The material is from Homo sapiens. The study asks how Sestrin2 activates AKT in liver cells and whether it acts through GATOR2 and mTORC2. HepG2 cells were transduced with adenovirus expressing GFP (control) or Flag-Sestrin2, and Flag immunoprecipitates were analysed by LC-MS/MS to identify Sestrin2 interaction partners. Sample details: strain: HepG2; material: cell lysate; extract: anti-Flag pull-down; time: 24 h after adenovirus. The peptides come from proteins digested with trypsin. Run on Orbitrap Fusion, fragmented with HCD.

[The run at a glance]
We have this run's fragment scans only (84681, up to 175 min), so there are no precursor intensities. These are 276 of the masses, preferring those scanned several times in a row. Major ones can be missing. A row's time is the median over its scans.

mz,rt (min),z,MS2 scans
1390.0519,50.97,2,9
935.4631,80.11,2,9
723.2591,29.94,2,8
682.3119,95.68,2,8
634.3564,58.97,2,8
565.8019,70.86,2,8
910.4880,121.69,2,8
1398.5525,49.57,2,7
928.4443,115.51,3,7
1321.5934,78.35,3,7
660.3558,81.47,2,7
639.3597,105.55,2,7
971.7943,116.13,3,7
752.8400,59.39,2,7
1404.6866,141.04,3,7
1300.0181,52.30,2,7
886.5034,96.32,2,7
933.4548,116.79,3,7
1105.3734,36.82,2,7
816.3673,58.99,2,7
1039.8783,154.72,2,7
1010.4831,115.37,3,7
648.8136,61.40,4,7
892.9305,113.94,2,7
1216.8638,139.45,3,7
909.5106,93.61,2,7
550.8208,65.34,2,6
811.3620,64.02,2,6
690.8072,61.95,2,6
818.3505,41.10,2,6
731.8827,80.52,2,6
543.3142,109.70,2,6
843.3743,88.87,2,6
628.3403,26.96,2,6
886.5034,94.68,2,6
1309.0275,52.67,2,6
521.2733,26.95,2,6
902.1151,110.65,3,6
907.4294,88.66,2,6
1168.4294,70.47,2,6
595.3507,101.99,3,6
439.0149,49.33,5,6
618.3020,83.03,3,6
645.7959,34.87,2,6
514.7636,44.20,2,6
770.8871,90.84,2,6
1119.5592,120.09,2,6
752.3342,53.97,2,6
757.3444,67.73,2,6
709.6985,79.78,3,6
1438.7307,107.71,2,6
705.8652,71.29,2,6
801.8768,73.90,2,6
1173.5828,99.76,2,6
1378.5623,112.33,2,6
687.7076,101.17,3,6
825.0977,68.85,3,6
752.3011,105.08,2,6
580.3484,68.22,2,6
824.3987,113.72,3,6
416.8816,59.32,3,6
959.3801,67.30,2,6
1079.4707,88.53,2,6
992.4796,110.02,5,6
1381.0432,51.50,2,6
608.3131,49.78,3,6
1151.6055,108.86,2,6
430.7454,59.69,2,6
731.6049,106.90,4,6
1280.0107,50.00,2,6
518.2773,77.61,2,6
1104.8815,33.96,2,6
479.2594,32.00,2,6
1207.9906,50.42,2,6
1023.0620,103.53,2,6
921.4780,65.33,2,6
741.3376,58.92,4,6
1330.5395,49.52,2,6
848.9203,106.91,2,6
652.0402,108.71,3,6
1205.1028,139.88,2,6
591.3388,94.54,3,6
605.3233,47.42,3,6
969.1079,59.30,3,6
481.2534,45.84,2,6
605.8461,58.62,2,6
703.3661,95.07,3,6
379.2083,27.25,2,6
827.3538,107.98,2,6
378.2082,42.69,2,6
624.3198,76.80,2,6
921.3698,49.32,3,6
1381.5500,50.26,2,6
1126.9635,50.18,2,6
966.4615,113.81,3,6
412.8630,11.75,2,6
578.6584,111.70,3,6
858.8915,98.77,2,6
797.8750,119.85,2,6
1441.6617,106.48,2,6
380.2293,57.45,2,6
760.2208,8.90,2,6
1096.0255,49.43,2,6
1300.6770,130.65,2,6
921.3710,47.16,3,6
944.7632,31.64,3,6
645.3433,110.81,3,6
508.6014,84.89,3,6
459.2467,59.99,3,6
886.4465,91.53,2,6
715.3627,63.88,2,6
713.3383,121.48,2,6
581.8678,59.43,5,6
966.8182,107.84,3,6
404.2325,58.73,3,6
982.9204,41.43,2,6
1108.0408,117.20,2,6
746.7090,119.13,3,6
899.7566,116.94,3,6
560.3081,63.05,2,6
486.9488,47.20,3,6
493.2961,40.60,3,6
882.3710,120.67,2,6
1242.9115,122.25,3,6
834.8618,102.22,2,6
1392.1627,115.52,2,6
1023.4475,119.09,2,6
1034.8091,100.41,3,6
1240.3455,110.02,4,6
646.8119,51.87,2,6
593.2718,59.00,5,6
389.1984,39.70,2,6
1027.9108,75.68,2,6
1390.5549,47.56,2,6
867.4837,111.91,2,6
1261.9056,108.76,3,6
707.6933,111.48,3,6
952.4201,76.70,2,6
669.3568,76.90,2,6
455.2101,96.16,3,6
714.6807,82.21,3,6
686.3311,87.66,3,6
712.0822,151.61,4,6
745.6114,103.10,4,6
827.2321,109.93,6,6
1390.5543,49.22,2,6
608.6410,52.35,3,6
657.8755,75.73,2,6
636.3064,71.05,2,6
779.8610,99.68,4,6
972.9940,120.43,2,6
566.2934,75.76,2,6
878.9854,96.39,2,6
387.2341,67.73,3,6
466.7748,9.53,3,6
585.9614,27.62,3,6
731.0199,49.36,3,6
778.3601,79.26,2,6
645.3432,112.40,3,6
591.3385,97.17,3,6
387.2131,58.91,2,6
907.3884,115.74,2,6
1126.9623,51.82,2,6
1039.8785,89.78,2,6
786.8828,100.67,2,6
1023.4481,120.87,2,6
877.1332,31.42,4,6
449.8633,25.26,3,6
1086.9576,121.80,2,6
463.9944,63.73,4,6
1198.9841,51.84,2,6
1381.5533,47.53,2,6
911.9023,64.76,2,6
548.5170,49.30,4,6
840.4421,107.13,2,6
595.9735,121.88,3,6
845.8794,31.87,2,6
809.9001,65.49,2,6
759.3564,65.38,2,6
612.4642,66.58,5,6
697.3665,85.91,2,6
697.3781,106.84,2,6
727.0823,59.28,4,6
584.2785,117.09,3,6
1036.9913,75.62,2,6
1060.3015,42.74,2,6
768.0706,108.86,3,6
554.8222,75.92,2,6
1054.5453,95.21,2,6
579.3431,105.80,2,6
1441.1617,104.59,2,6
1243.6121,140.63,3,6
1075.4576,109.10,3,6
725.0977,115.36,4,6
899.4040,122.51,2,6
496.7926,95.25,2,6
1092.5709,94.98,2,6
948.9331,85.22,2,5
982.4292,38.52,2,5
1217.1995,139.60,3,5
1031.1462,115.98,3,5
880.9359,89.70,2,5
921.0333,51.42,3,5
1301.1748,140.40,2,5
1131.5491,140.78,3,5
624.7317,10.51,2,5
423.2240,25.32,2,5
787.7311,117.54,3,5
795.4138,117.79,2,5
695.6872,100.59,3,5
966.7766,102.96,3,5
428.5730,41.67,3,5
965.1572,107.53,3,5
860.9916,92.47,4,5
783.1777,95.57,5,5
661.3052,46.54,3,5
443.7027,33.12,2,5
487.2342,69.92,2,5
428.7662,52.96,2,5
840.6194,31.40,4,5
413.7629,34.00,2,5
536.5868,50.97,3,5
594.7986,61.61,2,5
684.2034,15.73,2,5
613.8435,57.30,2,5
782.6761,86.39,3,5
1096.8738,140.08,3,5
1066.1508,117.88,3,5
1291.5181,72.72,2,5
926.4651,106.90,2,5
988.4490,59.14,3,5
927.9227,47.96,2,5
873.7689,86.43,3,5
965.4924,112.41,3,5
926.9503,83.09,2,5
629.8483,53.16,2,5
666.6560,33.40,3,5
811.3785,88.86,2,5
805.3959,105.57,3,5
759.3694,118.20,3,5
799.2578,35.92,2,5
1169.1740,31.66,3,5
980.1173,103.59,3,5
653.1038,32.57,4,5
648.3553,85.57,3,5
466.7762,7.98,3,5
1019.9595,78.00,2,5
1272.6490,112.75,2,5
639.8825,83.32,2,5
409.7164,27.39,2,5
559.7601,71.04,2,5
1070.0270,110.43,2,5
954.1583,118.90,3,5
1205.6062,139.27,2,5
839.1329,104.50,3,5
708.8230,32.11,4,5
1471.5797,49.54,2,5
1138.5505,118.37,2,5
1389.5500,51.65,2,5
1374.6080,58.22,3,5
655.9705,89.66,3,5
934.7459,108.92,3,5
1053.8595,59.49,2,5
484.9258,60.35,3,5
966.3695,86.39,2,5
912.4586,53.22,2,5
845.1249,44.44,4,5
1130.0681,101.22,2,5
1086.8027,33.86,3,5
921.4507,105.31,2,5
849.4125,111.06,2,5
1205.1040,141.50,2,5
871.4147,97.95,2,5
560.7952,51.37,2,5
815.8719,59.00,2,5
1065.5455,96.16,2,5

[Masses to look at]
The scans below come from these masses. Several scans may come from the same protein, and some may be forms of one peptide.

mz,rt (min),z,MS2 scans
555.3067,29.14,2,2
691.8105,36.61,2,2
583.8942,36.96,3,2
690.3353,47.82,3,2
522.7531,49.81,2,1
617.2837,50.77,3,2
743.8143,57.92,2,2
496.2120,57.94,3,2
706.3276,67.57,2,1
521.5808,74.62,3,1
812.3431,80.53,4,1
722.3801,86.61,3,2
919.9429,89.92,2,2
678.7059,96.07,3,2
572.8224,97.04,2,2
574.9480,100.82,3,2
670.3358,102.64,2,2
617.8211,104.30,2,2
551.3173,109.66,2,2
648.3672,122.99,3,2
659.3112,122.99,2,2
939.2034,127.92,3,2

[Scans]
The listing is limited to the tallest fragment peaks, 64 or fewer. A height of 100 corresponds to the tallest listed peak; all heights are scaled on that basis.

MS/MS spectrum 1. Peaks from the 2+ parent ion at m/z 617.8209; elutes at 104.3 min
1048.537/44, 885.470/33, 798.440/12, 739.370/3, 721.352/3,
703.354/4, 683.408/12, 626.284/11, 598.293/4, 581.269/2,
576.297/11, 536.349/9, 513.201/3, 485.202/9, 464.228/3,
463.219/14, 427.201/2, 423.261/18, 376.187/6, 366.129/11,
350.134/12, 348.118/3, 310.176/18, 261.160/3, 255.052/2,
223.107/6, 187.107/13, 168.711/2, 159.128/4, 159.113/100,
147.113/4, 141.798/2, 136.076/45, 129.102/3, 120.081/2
Putative peptide: unassigned

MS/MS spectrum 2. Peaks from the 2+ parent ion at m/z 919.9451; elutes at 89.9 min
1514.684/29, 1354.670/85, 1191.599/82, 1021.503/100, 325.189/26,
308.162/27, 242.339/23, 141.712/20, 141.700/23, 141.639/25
Putative peptide: NPLC[Carbamidomethyl]YGLSTC[Carbamidomethyl]LGEGAVK, probability 90%
Protein: Uncharacterized protein C15orf39 (C15orf39, Q6ZRI6)
Fragment ions: b3-NH3 at 308.162, b3 at 325.189, y10 at 1021.503, y12 at 1191.599, y13 at 1354.670, y14 at 1514.684

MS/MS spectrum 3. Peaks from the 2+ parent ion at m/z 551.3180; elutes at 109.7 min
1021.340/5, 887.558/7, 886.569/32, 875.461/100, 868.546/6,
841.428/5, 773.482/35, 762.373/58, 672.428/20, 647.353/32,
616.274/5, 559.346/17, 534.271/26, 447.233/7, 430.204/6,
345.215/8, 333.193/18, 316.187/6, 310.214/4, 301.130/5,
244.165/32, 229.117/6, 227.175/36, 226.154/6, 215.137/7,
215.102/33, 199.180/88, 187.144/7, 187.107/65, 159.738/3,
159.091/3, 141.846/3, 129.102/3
Putative peptide: LIIDLSNWK, probability 99%
Protein: Mitogen-activated protein kinase 6 (MAPK6, Q16659)
Fragment ions: y1-H2O at 129.102, imm. W at 159.091, a2 at 199.180, b2 at 227.175, int(ID) at 229.117, int(NW) at 301.130, y2 at 333.193, y3-NH3 at 430.204, y3 at 447.233, y4 at 534.271, y5 at 647.353, y6 at 762.373, y7 at 875.461

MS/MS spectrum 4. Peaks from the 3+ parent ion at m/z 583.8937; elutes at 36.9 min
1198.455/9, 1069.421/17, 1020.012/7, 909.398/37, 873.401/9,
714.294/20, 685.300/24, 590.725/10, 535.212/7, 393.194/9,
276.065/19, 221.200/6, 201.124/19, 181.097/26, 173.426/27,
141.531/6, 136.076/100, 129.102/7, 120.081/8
Putative peptide: YC[Carbamidomethyl]DLEC[Carbamidomethyl]SHTC[Carbamidomethyl]NYK, probability 90%
Protein: Mitogen-activated protein kinase 6 (MAPK6, Q16659)
Fragment ions: y1-H2O at 129.102, imm. Y at 136.076, int(C[Carbamidomethyl]D) at 276.065, y8++ at 535.212, y9-H2O++ at 590.725, y5 at 685.300, y7 at 909.398, y8 at 1069.421, y9 at 1198.455

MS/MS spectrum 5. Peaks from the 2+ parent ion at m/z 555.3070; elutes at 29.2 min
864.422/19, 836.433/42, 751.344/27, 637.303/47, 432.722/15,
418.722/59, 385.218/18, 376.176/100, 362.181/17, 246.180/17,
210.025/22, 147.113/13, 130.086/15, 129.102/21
Putative peptide: RLDHDNIVK, probability 99%
Protein: Mitogen-activated protein kinase 6 (MAPK6, Q16659) (or a close relative)
Fragment ions: y1-H2O at 129.102, y1-NH3 at 130.086, y1 at 147.113, y2 at 246.180, b6++ at 376.176, b3 at 385.218, b7++ at 432.722, b5 at 637.303, b6 at 751.344, a7 at 836.433, b7 at 864.422

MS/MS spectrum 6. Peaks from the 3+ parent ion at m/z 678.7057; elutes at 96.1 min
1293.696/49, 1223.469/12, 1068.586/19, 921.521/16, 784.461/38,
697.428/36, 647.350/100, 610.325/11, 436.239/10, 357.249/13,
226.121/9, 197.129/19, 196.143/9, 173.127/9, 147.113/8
Putative peptide: QLESIGIPQFHSPVGSPLK, probability 90%
Protein: Mitogen-activated protein kinase 6 (MAPK6, Q16659)
Fragment ions: y1 at 147.113, int(PV) at 197.129, y3 at 357.249, b6-H2O at 610.325, y12++ at 647.350, y7 at 697.428, y8 at 784.461, y9 at 921.521, y10 at 1068.586, y12 at 1293.696

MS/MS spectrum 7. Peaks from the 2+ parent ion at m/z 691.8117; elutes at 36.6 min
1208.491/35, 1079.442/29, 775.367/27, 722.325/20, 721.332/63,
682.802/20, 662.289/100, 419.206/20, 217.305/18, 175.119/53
Putative peptide: FRDQDLASC[Carbamidomethyl]DR, probability 99%
Protein: Putative RNA-binding protein Luc7-like 2 (LUC7L2, Q9Y383)
Fragment ions: y1 at 175.119, b3 at 419.206, b5 at 662.289, precursor-H2O++ at 682.802, y6 at 721.332, b6 at 775.367, y9 at 1079.442, b10 at 1208.491

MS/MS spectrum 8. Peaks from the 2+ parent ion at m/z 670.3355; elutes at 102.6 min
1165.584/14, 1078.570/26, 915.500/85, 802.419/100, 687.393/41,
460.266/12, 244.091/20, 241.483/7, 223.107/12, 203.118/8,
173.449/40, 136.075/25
Putative peptide: SSSYLDNLVWR, probability 99%
Protein: Mitogen-activated protein kinase 6 (MAPK6, Q16659)
Fragment ions: imm. Y at 136.075, b3-H2O at 244.091, y3 at 460.266, y5 at 687.393, y6 at 802.419, y7 at 915.500, y8 at 1078.570, y9 at 1165.584

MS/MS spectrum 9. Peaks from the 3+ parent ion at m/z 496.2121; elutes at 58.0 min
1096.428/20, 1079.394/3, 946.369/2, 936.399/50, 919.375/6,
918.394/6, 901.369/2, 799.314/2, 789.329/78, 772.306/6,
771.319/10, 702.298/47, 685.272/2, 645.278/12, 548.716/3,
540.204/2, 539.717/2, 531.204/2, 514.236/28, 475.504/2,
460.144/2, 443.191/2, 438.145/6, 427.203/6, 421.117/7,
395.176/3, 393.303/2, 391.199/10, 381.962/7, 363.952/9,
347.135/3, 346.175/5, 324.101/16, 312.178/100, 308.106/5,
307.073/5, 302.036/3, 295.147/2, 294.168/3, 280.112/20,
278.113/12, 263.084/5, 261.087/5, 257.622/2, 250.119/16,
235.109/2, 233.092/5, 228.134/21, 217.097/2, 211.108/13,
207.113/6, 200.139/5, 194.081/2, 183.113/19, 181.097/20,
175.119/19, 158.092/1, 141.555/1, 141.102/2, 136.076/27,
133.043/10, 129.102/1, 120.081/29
Putative peptide: LNYC[Carbamidomethyl]FSGMSDHR, probability 99%
Protein: Heterogeneous nuclear ribonucleoprotein H (HNRNPH1, P31943) (or a close relative)
Fragment ions: imm. F at 120.081, imm. C(cam) at 133.043, imm. Y at 136.076, y1-NH3 at 158.092, y1 at 175.119, a2 at 200.139, int(FS-CO) at 207.113, b2-NH3 at 211.108, int(FS-H2O) at 217.097, b2 at 228.134, int(FS) at 235.109, int(NY-CO) at 250.119, y4++ at 257.622, int(NY) at 278.113, int(C[Carbamidomethyl]F-CO) at 280.112, y2-H2O at 294.168, y2-NH3 at 295.147, int(C[Carbamidomethyl]F) at 308.106, y2 at 312.178, int(YC[Carbamidomethyl]) at 324.101, b3 at 391.199, y3 at 427.203, int(NYC[Carbamidomethyl]) at 438.145, y4 at 514.236, y9-H2O++ at 539.717, y9-NH3++ at 540.204, y9++ at 548.716, y5 at 645.278, y6-NH3 at 685.272, y6 at 702.298, y7-H2O at 771.319, y7-NH3 at 772.306, y7 at 789.329, y8-H2O at 918.394, y8-NH3 at 919.375, y8 at 936.399, y9-NH3 at 1079.394, y9 at 1096.428

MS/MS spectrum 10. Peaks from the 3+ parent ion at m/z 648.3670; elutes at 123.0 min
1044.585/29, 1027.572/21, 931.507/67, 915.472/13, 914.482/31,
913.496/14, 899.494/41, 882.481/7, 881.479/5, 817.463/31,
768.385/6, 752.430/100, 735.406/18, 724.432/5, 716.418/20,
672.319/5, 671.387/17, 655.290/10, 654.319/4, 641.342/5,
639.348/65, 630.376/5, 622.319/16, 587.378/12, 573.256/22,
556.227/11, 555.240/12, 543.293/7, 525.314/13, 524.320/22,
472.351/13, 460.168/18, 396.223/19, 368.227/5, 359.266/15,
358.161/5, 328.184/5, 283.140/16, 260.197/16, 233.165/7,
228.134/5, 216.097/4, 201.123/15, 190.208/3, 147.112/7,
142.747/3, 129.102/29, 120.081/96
Putative peptide: DLKPANLFINTEDLVLK, probability 99%
Protein: Mitogen-activated protein kinase 6 (MAPK6, Q16659)
Fragment ions: imm. F at 120.081, y1-H2O at 129.102, y1 at 147.112, a2 at 201.123, int(NT) at 216.097, int(NL) at 228.134, y2 at 260.197, int(PAN) at 283.140, int(DLV) at 328.184, int(EDL) at 358.161, y3 at 359.266, int(PANL) at 396.223, int(NTED) at 460.168, y4 at 472.351, int(PANLF) at 543.293, y5 at 587.378, b6-NH3 at 622.319, b6 at 639.348, y6 at 716.418, a7 at 724.432, b7-NH3 at 735.406, b7 at 752.430, y7 at 817.463, b8-H2O at 881.479, b8-NH3 at 882.481, b8 at 899.494, y8-H2O at 913.496, y8-NH3 at 914.482, y8 at 931.507, y9-NH3 at 1027.572, y9 at 1044.585

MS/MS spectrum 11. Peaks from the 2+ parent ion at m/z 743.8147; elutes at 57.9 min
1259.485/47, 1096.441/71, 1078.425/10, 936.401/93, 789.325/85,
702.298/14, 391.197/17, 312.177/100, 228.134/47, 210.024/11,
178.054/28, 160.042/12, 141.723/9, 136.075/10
Same neutral mass as scan 9, at another charge and at about the same time. Shared peaks include scan 9's b2, b3, y2, y6, y7, y8 and y9.
Putative peptide: LNYC[Carbamidomethyl]FSGMSDHR, probability 99%
Protein: Heterogeneous nuclear ribonucleoprotein H (HNRNPH1, P31943) (or a close relative)
Fragment ions: imm. Y at 136.075, b2 at 228.134, y2 at 312.177, b3 at 391.197, y6 at 702.298, y7 at 789.325, y8 at 936.401, y9-H2O at 1078.425, y9 at 1096.441, y10 at 1259.485

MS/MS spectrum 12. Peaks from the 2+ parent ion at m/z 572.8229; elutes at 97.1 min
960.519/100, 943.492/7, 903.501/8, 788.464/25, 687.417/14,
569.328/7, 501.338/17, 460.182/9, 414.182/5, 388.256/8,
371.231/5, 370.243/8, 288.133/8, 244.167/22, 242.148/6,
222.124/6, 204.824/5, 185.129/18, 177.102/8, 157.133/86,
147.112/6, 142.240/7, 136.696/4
Putative peptide: ALGDTWLQIK, probability 99%
Protein: Isoform 2 of Transcription cofactor vestigial-like protein 4 (VGLL4, Q14135-2) (or a close relative)
Fragment ions: y1 at 147.112, a2 at 157.133, b2 at 185.129, b3 at 242.148, int(TW) at 288.133, y3-H2O at 370.243, y3-NH3 at 371.231, y3 at 388.256, int(GDTW) at 460.182, y4 at 501.338, y5 at 687.417, y6 at 788.464, y7 at 903.501, y8-NH3 at 943.492, y8 at 960.519

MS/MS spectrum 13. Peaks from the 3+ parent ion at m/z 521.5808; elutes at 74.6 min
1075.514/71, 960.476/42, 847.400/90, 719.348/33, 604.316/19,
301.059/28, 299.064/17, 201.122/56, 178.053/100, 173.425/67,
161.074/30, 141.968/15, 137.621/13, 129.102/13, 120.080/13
Putative peptide: GMADIDIQDDKWR, probability 90%
Protein: Rho GTPase-activating protein 21 (ARHGAP21, Q5T5U3)
Fragment ions: a2 at 161.074, y4 at 604.316, y5 at 719.348, y6 at 847.400, y7 at 960.476, y8 at 1075.514

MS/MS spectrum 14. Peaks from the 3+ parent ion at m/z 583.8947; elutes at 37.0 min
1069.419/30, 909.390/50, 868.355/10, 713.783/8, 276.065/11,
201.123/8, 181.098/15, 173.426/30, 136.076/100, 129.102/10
Putative peptide: YC[Carbamidomethyl]DLEC[Carbamidomethyl]SHTC[Carbamidomethyl]NYK, probability 90%
Protein: Mitogen-activated protein kinase 6 (MAPK6, Q16659)
Fragment ions: y1-H2O at 129.102, imm. Y at 136.076, int(C[Carbamidomethyl]D) at 276.065, y11++ at 713.783, y7 at 909.390, y8 at 1069.419

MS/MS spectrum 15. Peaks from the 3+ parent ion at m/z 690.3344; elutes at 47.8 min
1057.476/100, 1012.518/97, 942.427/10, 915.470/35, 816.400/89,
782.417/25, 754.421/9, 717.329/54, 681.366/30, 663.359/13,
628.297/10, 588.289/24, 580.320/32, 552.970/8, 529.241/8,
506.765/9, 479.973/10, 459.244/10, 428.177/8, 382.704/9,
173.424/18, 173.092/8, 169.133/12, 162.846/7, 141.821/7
Putative peptide: RPPSAATTC[Carbamidomethyl]DPVVEEHFR, probability 99%
Protein: Isoform 2 of Transcription cofactor vestigial-like protein 4 (VGLL4, Q14135-2) (or a close relative)
Fragment ions: int(AT) at 173.092, b8-H2O++ at 382.704, y3 at 459.244, y8++ at 506.765, b10++ at 529.241, b6 at 580.320, y4 at 588.289, b7-H2O at 663.359, b7 at 681.366, y5 at 717.329, a8 at 754.421, b8 at 782.417, y6 at 816.400, y7 at 915.470, y8 at 1012.518, b10 at 1057.476

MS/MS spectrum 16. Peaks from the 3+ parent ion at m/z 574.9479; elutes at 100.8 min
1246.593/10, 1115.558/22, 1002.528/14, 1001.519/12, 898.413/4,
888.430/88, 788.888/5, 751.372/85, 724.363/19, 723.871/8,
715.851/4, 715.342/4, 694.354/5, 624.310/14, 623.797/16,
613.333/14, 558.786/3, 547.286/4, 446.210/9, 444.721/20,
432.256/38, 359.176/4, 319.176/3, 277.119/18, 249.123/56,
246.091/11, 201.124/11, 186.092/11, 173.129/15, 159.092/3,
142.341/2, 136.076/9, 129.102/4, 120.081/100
Putative peptide: FESLMNIHGFDLGSR, probability 99%
Protein: Mitogen-activated protein kinase 6 (MAPK6, Q16659)
Fragment ions: imm. F at 120.081, int(SL-CO) at 173.129, int(SL) at 201.124, int(MN) at 246.091, a2 at 249.123, b2 at 277.119, y3 at 319.176, int(LMN) at 359.176, y4 at 432.256, y8++ at 444.721, int(SLMN) at 446.210, y5 at 547.286, y11++ at 623.797, y6 at 694.354, y13-NH3++ at 715.342, y13++ at 723.871, y7 at 751.372, y8 at 888.430, y9 at 1001.519, y9 iso1 at 1002.528, y10 at 1115.558, y11 at 1246.593

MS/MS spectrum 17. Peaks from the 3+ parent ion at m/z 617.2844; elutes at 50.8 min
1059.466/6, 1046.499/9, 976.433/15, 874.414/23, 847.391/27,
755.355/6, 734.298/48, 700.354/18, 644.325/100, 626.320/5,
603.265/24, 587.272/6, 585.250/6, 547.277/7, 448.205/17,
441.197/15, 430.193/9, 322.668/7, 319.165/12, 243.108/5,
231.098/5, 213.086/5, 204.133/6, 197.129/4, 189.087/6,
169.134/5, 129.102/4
Putative peptide: KEDTEMLETEPVEDGK, probability 99%
Protein: Mitogen-activated protein kinase 6 (MAPK6, Q16659)
Fragment ions: y1-H2O at 129.102, int(PV-CO) at 169.134, int(PV) at 197.129, y2 at 204.133, int(TE-H2O) at 213.086, int(TE) at 231.098, y3 at 319.165, y6++ at 322.668, y4-H2O at 430.193, int(PVED) at 441.197, y4 at 448.205, y5 at 547.277, b5-H2O at 585.250, b5 at 603.265, y6-H2O at 626.320, y6 at 644.325, b6 at 734.298, y7-H2O at 755.355, b7 at 847.391, y8 at 874.414, b8 at 976.433, b9-H2O at 1059.466

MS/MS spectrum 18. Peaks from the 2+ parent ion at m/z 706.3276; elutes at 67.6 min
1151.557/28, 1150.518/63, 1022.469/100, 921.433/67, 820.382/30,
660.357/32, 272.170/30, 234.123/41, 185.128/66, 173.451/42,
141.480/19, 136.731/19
Putative peptide: NFQTTC[Carbamidomethyl]GMSLPR, probability 99%
Protein: Rho GTPase-activating protein 21 (ARHGAP21, Q5T5U3)
Fragment ions: a2 at 234.123, y2 at 272.170, y6 at 660.357, y7 at 820.382, y8 at 921.433, y9 at 1022.469, y10 at 1150.518

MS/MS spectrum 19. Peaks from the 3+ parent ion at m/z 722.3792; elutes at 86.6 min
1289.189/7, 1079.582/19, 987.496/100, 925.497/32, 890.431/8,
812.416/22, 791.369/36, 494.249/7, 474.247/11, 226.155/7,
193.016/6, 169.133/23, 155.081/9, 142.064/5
Putative peptide: KIDTEAPGLPGVPVTTDAMPR, probability 90%
Protein: Uncharacterized protein C15orf39 (C15orf39, Q6ZRI6)
Fragment ions: int(PG) at 155.081, y4 at 474.247, y9++ at 494.249, y7 at 791.369, b8 at 812.416, y8 at 890.431, b9 at 925.497, y9 at 987.496, b11 at 1079.582

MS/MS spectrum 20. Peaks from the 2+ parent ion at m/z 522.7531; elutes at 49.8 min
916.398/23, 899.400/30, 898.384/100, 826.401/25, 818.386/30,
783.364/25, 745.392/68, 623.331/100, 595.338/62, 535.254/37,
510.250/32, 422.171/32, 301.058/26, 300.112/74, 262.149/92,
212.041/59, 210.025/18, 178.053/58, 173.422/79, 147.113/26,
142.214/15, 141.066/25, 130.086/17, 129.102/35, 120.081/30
Putative peptide: C[Pyro-carbamidomethyl]RPIIC[Carbamidomethyl]DK, probability 75%
Protein: Cysteine-rich motor neuron 1 protein (CRIM1, Q9NZV1), if the peptide is right
Fragment ions: y1-H2O at 129.102, y1-NH3 at 130.086, y1 at 147.113, b2 at 300.112, y3 at 422.171, b4 at 510.250, y4 at 535.254, a5 at 595.338, b5 at 623.331, y6 at 745.392, b6 at 783.364, b7 at 898.384

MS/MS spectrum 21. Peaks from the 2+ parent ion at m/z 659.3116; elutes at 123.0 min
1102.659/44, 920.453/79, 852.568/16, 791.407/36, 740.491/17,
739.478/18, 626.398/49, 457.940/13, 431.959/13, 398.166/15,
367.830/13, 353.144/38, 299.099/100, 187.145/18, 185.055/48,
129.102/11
Putative peptide: SN[Ammonia-loss]NVEMDWVLK, probability 35%
Protein: Heterogeneous nuclear ribonucleoprotein H (HNRNPH1, P31943), if the peptide is right
Fragment ions: y1-H2O at 129.102, b2 at 185.055, b3 at 299.099, b4 at 398.166, y6 at 791.407, y7 at 920.453

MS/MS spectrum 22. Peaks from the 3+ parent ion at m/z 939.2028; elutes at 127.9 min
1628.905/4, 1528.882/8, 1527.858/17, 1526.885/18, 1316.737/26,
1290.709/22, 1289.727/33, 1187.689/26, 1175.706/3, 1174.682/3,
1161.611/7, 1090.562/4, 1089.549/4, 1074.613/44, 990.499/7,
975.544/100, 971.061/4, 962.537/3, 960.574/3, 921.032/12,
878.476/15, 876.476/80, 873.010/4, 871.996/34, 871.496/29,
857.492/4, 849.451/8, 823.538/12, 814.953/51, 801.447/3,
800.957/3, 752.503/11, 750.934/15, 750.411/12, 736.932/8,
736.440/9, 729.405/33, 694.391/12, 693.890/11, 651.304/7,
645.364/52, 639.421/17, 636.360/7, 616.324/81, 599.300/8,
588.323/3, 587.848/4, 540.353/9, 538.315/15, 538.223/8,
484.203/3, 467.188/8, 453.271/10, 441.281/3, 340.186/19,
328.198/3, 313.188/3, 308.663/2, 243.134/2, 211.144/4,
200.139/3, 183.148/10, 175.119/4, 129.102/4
Putative peptide: KAQLVVIAHDVDPIELVVFLPALC[Carbamidomethyl]R, probability 99%
Protein: Large ribosomal subunit protein eL8 (RPL7A, P62424)
Fragment ions: y1 at 175.119, int(PI-CO) at 183.148, b2 at 200.139, int(PI) at 211.144, int(IE) at 243.134, y5++ at 308.663, int(AQL) at 313.188, b3 at 328.198, int(PIE) at 340.186, b4 at 441.281, int(PIEL) at 453.271, int(HDVD) at 467.188, b10++ at 538.315, b5 at 540.353, b11++ at 587.848, y5-NH3 at 599.300, y5 at 616.324, b12-H2O++ at 636.360, b6 at 639.421, b12++ at 645.364, b13++ at 693.890, b13++ iso1 at 694.391, y6 at 729.405, b7 at 752.503, b15++ at 814.953, b8 at 823.538, b16++ at 871.496, b16++ iso1 at 871.996, y7 at 876.476, b17++ at 921.032, y8 at 975.544, y9 at 1074.613, b11 at 1174.682, y10 at 1187.689, b12 at 1289.727, y11 at 1316.737, y13 at 1526.885, b15 at 1628.905

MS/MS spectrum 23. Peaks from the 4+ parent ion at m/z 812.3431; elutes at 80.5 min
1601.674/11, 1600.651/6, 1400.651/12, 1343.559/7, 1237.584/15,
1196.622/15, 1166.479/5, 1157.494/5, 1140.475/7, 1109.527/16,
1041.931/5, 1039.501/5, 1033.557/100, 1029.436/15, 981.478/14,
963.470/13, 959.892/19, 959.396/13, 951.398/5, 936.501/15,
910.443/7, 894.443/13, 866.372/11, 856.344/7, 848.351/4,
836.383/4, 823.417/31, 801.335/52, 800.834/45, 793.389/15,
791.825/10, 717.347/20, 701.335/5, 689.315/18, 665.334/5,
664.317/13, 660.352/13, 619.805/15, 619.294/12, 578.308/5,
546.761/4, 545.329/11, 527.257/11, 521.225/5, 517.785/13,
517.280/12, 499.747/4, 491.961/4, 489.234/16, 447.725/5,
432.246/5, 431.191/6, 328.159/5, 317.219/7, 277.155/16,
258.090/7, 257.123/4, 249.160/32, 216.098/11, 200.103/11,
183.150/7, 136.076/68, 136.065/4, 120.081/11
Putative peptide: YLEDPAFDTNYSTEPC[Carbamidomethyl]WQYSDHHENK, probability 99%
Protein: Mitogen-activated protein kinase 6 (MAPK6, Q16659)
Fragment ions: imm. F at 120.081, imm. Y at 136.076, a2 at 249.160, b2 at 277.155, int(DPAF) at 431.191, b4 at 521.225, y4 at 527.257, y5 at 664.317, b6 at 689.315, y12-H2O++ at 791.825, y12++ at 800.834, y12++ iso1 at 801.335, b7 at 836.383, y13-H2O++ at 856.344, y7 at 866.372, b8 at 951.398, y15++ at 959.396, y15++ iso1 at 959.892, y8 at 1029.436, y9-NH3 at 1140.475, y9 at 1157.494, y12 at 1600.651
Looks chimeric with: AQQIHSQTSQQYPLYDLDLGK/3 at m/z 811.74, with b2 at 200.103, y3 at 317.219, b3 at 328.159, y4 at 432.246, y5 at 545.329, b5 at 578.308, y6 at 660.352, b6 at 665.334, y7 at 823.417, b8 at 894.443, y8 at 936.501, b9 at 981.478, y9 at 1033.557, b10 at 1109.527, y10 at 1196.622, b11 at 1237.584, b12 at 1400.651

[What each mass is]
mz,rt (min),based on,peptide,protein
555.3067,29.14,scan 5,RLDHDNIVK,MAPK6 (or a close relative)
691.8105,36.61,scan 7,FRDQDLASC[Carbamidomethyl]DR,LUC7L2
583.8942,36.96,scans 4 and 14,YC[Carbamidomethyl]DLEC[Carbamidomethyl]SHTC[Carbamidomethyl]NYK,MAPK6
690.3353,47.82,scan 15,RPPSAATTC[Carbamidomethyl]DPVVEEHFR,VGLL4 (or a close relative)
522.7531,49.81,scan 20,C[Pyro-carbamidomethyl]RPIIC[Carbamidomethyl]DK (uncertain),"CRIM1, if the peptide is right"
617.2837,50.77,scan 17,KEDTEMLETEPVEDGK,MAPK6
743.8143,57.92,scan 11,LNYC[Carbamidomethyl]FSGMSDHR,HNRNPH1 (or a close relative)
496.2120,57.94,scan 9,LNYC[Carbamidomethyl]FSGMSDHR,HNRNPH1 (or a close relative)
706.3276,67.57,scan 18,NFQTTC[Carbamidomethyl]GMSLPR,ARHGAP21
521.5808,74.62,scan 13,GMADIDIQDDKWR,ARHGAP21
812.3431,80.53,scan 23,YLEDPAFDTNYSTEPC[Carbamidomethyl]WQYSDHHENK,MAPK6
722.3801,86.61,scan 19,KIDTEAPGLPGVPVTTDAMPR,C15orf39
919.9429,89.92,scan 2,NPLC[Carbamidomethyl]YGLSTC[Carbamidomethyl]LGEGAVK,C15orf39
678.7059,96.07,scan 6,QLESIGIPQFHSPVGSPLK,MAPK6
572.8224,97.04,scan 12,ALGDTWLQIK,VGLL4 (or a close relative)
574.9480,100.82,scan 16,FESLMNIHGFDLGSR,MAPK6
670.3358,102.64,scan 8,SSSYLDNLVWR,MAPK6
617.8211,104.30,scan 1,not assigned,-
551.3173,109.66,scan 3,LIIDLSNWK,MAPK6
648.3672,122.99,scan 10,DLKPANLFINTEDLVLK,MAPK6
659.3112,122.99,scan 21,SN[Ammonia-loss]NVEMDWVLK (only a guess),"HNRNPH1, if the peptide is right"
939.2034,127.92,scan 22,KAQLVVIAHDVDPIELVVFLPALC[Carbamidomethyl]R,RPL7A

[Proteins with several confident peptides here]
- Scans 2 and 19: 2 peptides of Uncharacterized protein C15orf39 (C15orf39, Q6ZRI6). These scans cover residues 136-152 and 620-640 of its 1047 residues.
- Scans 3, 4, 5, 6, 8, 10, 14, 16, 17 and 23: 9 peptides of Mitogen-activated protein kinase 6 (MAPK6, Q16659). These scans cover residues 5-19, 71-79, 152-168, 409-447, 450-460, 472-480, 636-651 and 673-691 of its 721 residues. 1 of the peptides could also come from a close relative.
- Scans 12 and 15: 2 peptides of Isoform 2 of Transcription cofactor vestigial-like protein 4 (VGLL4, Q14135-2). These scans cover residues 166-183 and 213-222 of its 259 residues. Each could also come from a close relative.
- Scans 13 and 18: 2 peptides of Rho GTPase-activating protein 21 (ARHGAP21, Q5T5U3). These scans cover residues 598-609 and 1202-1214 of its 1958 residues.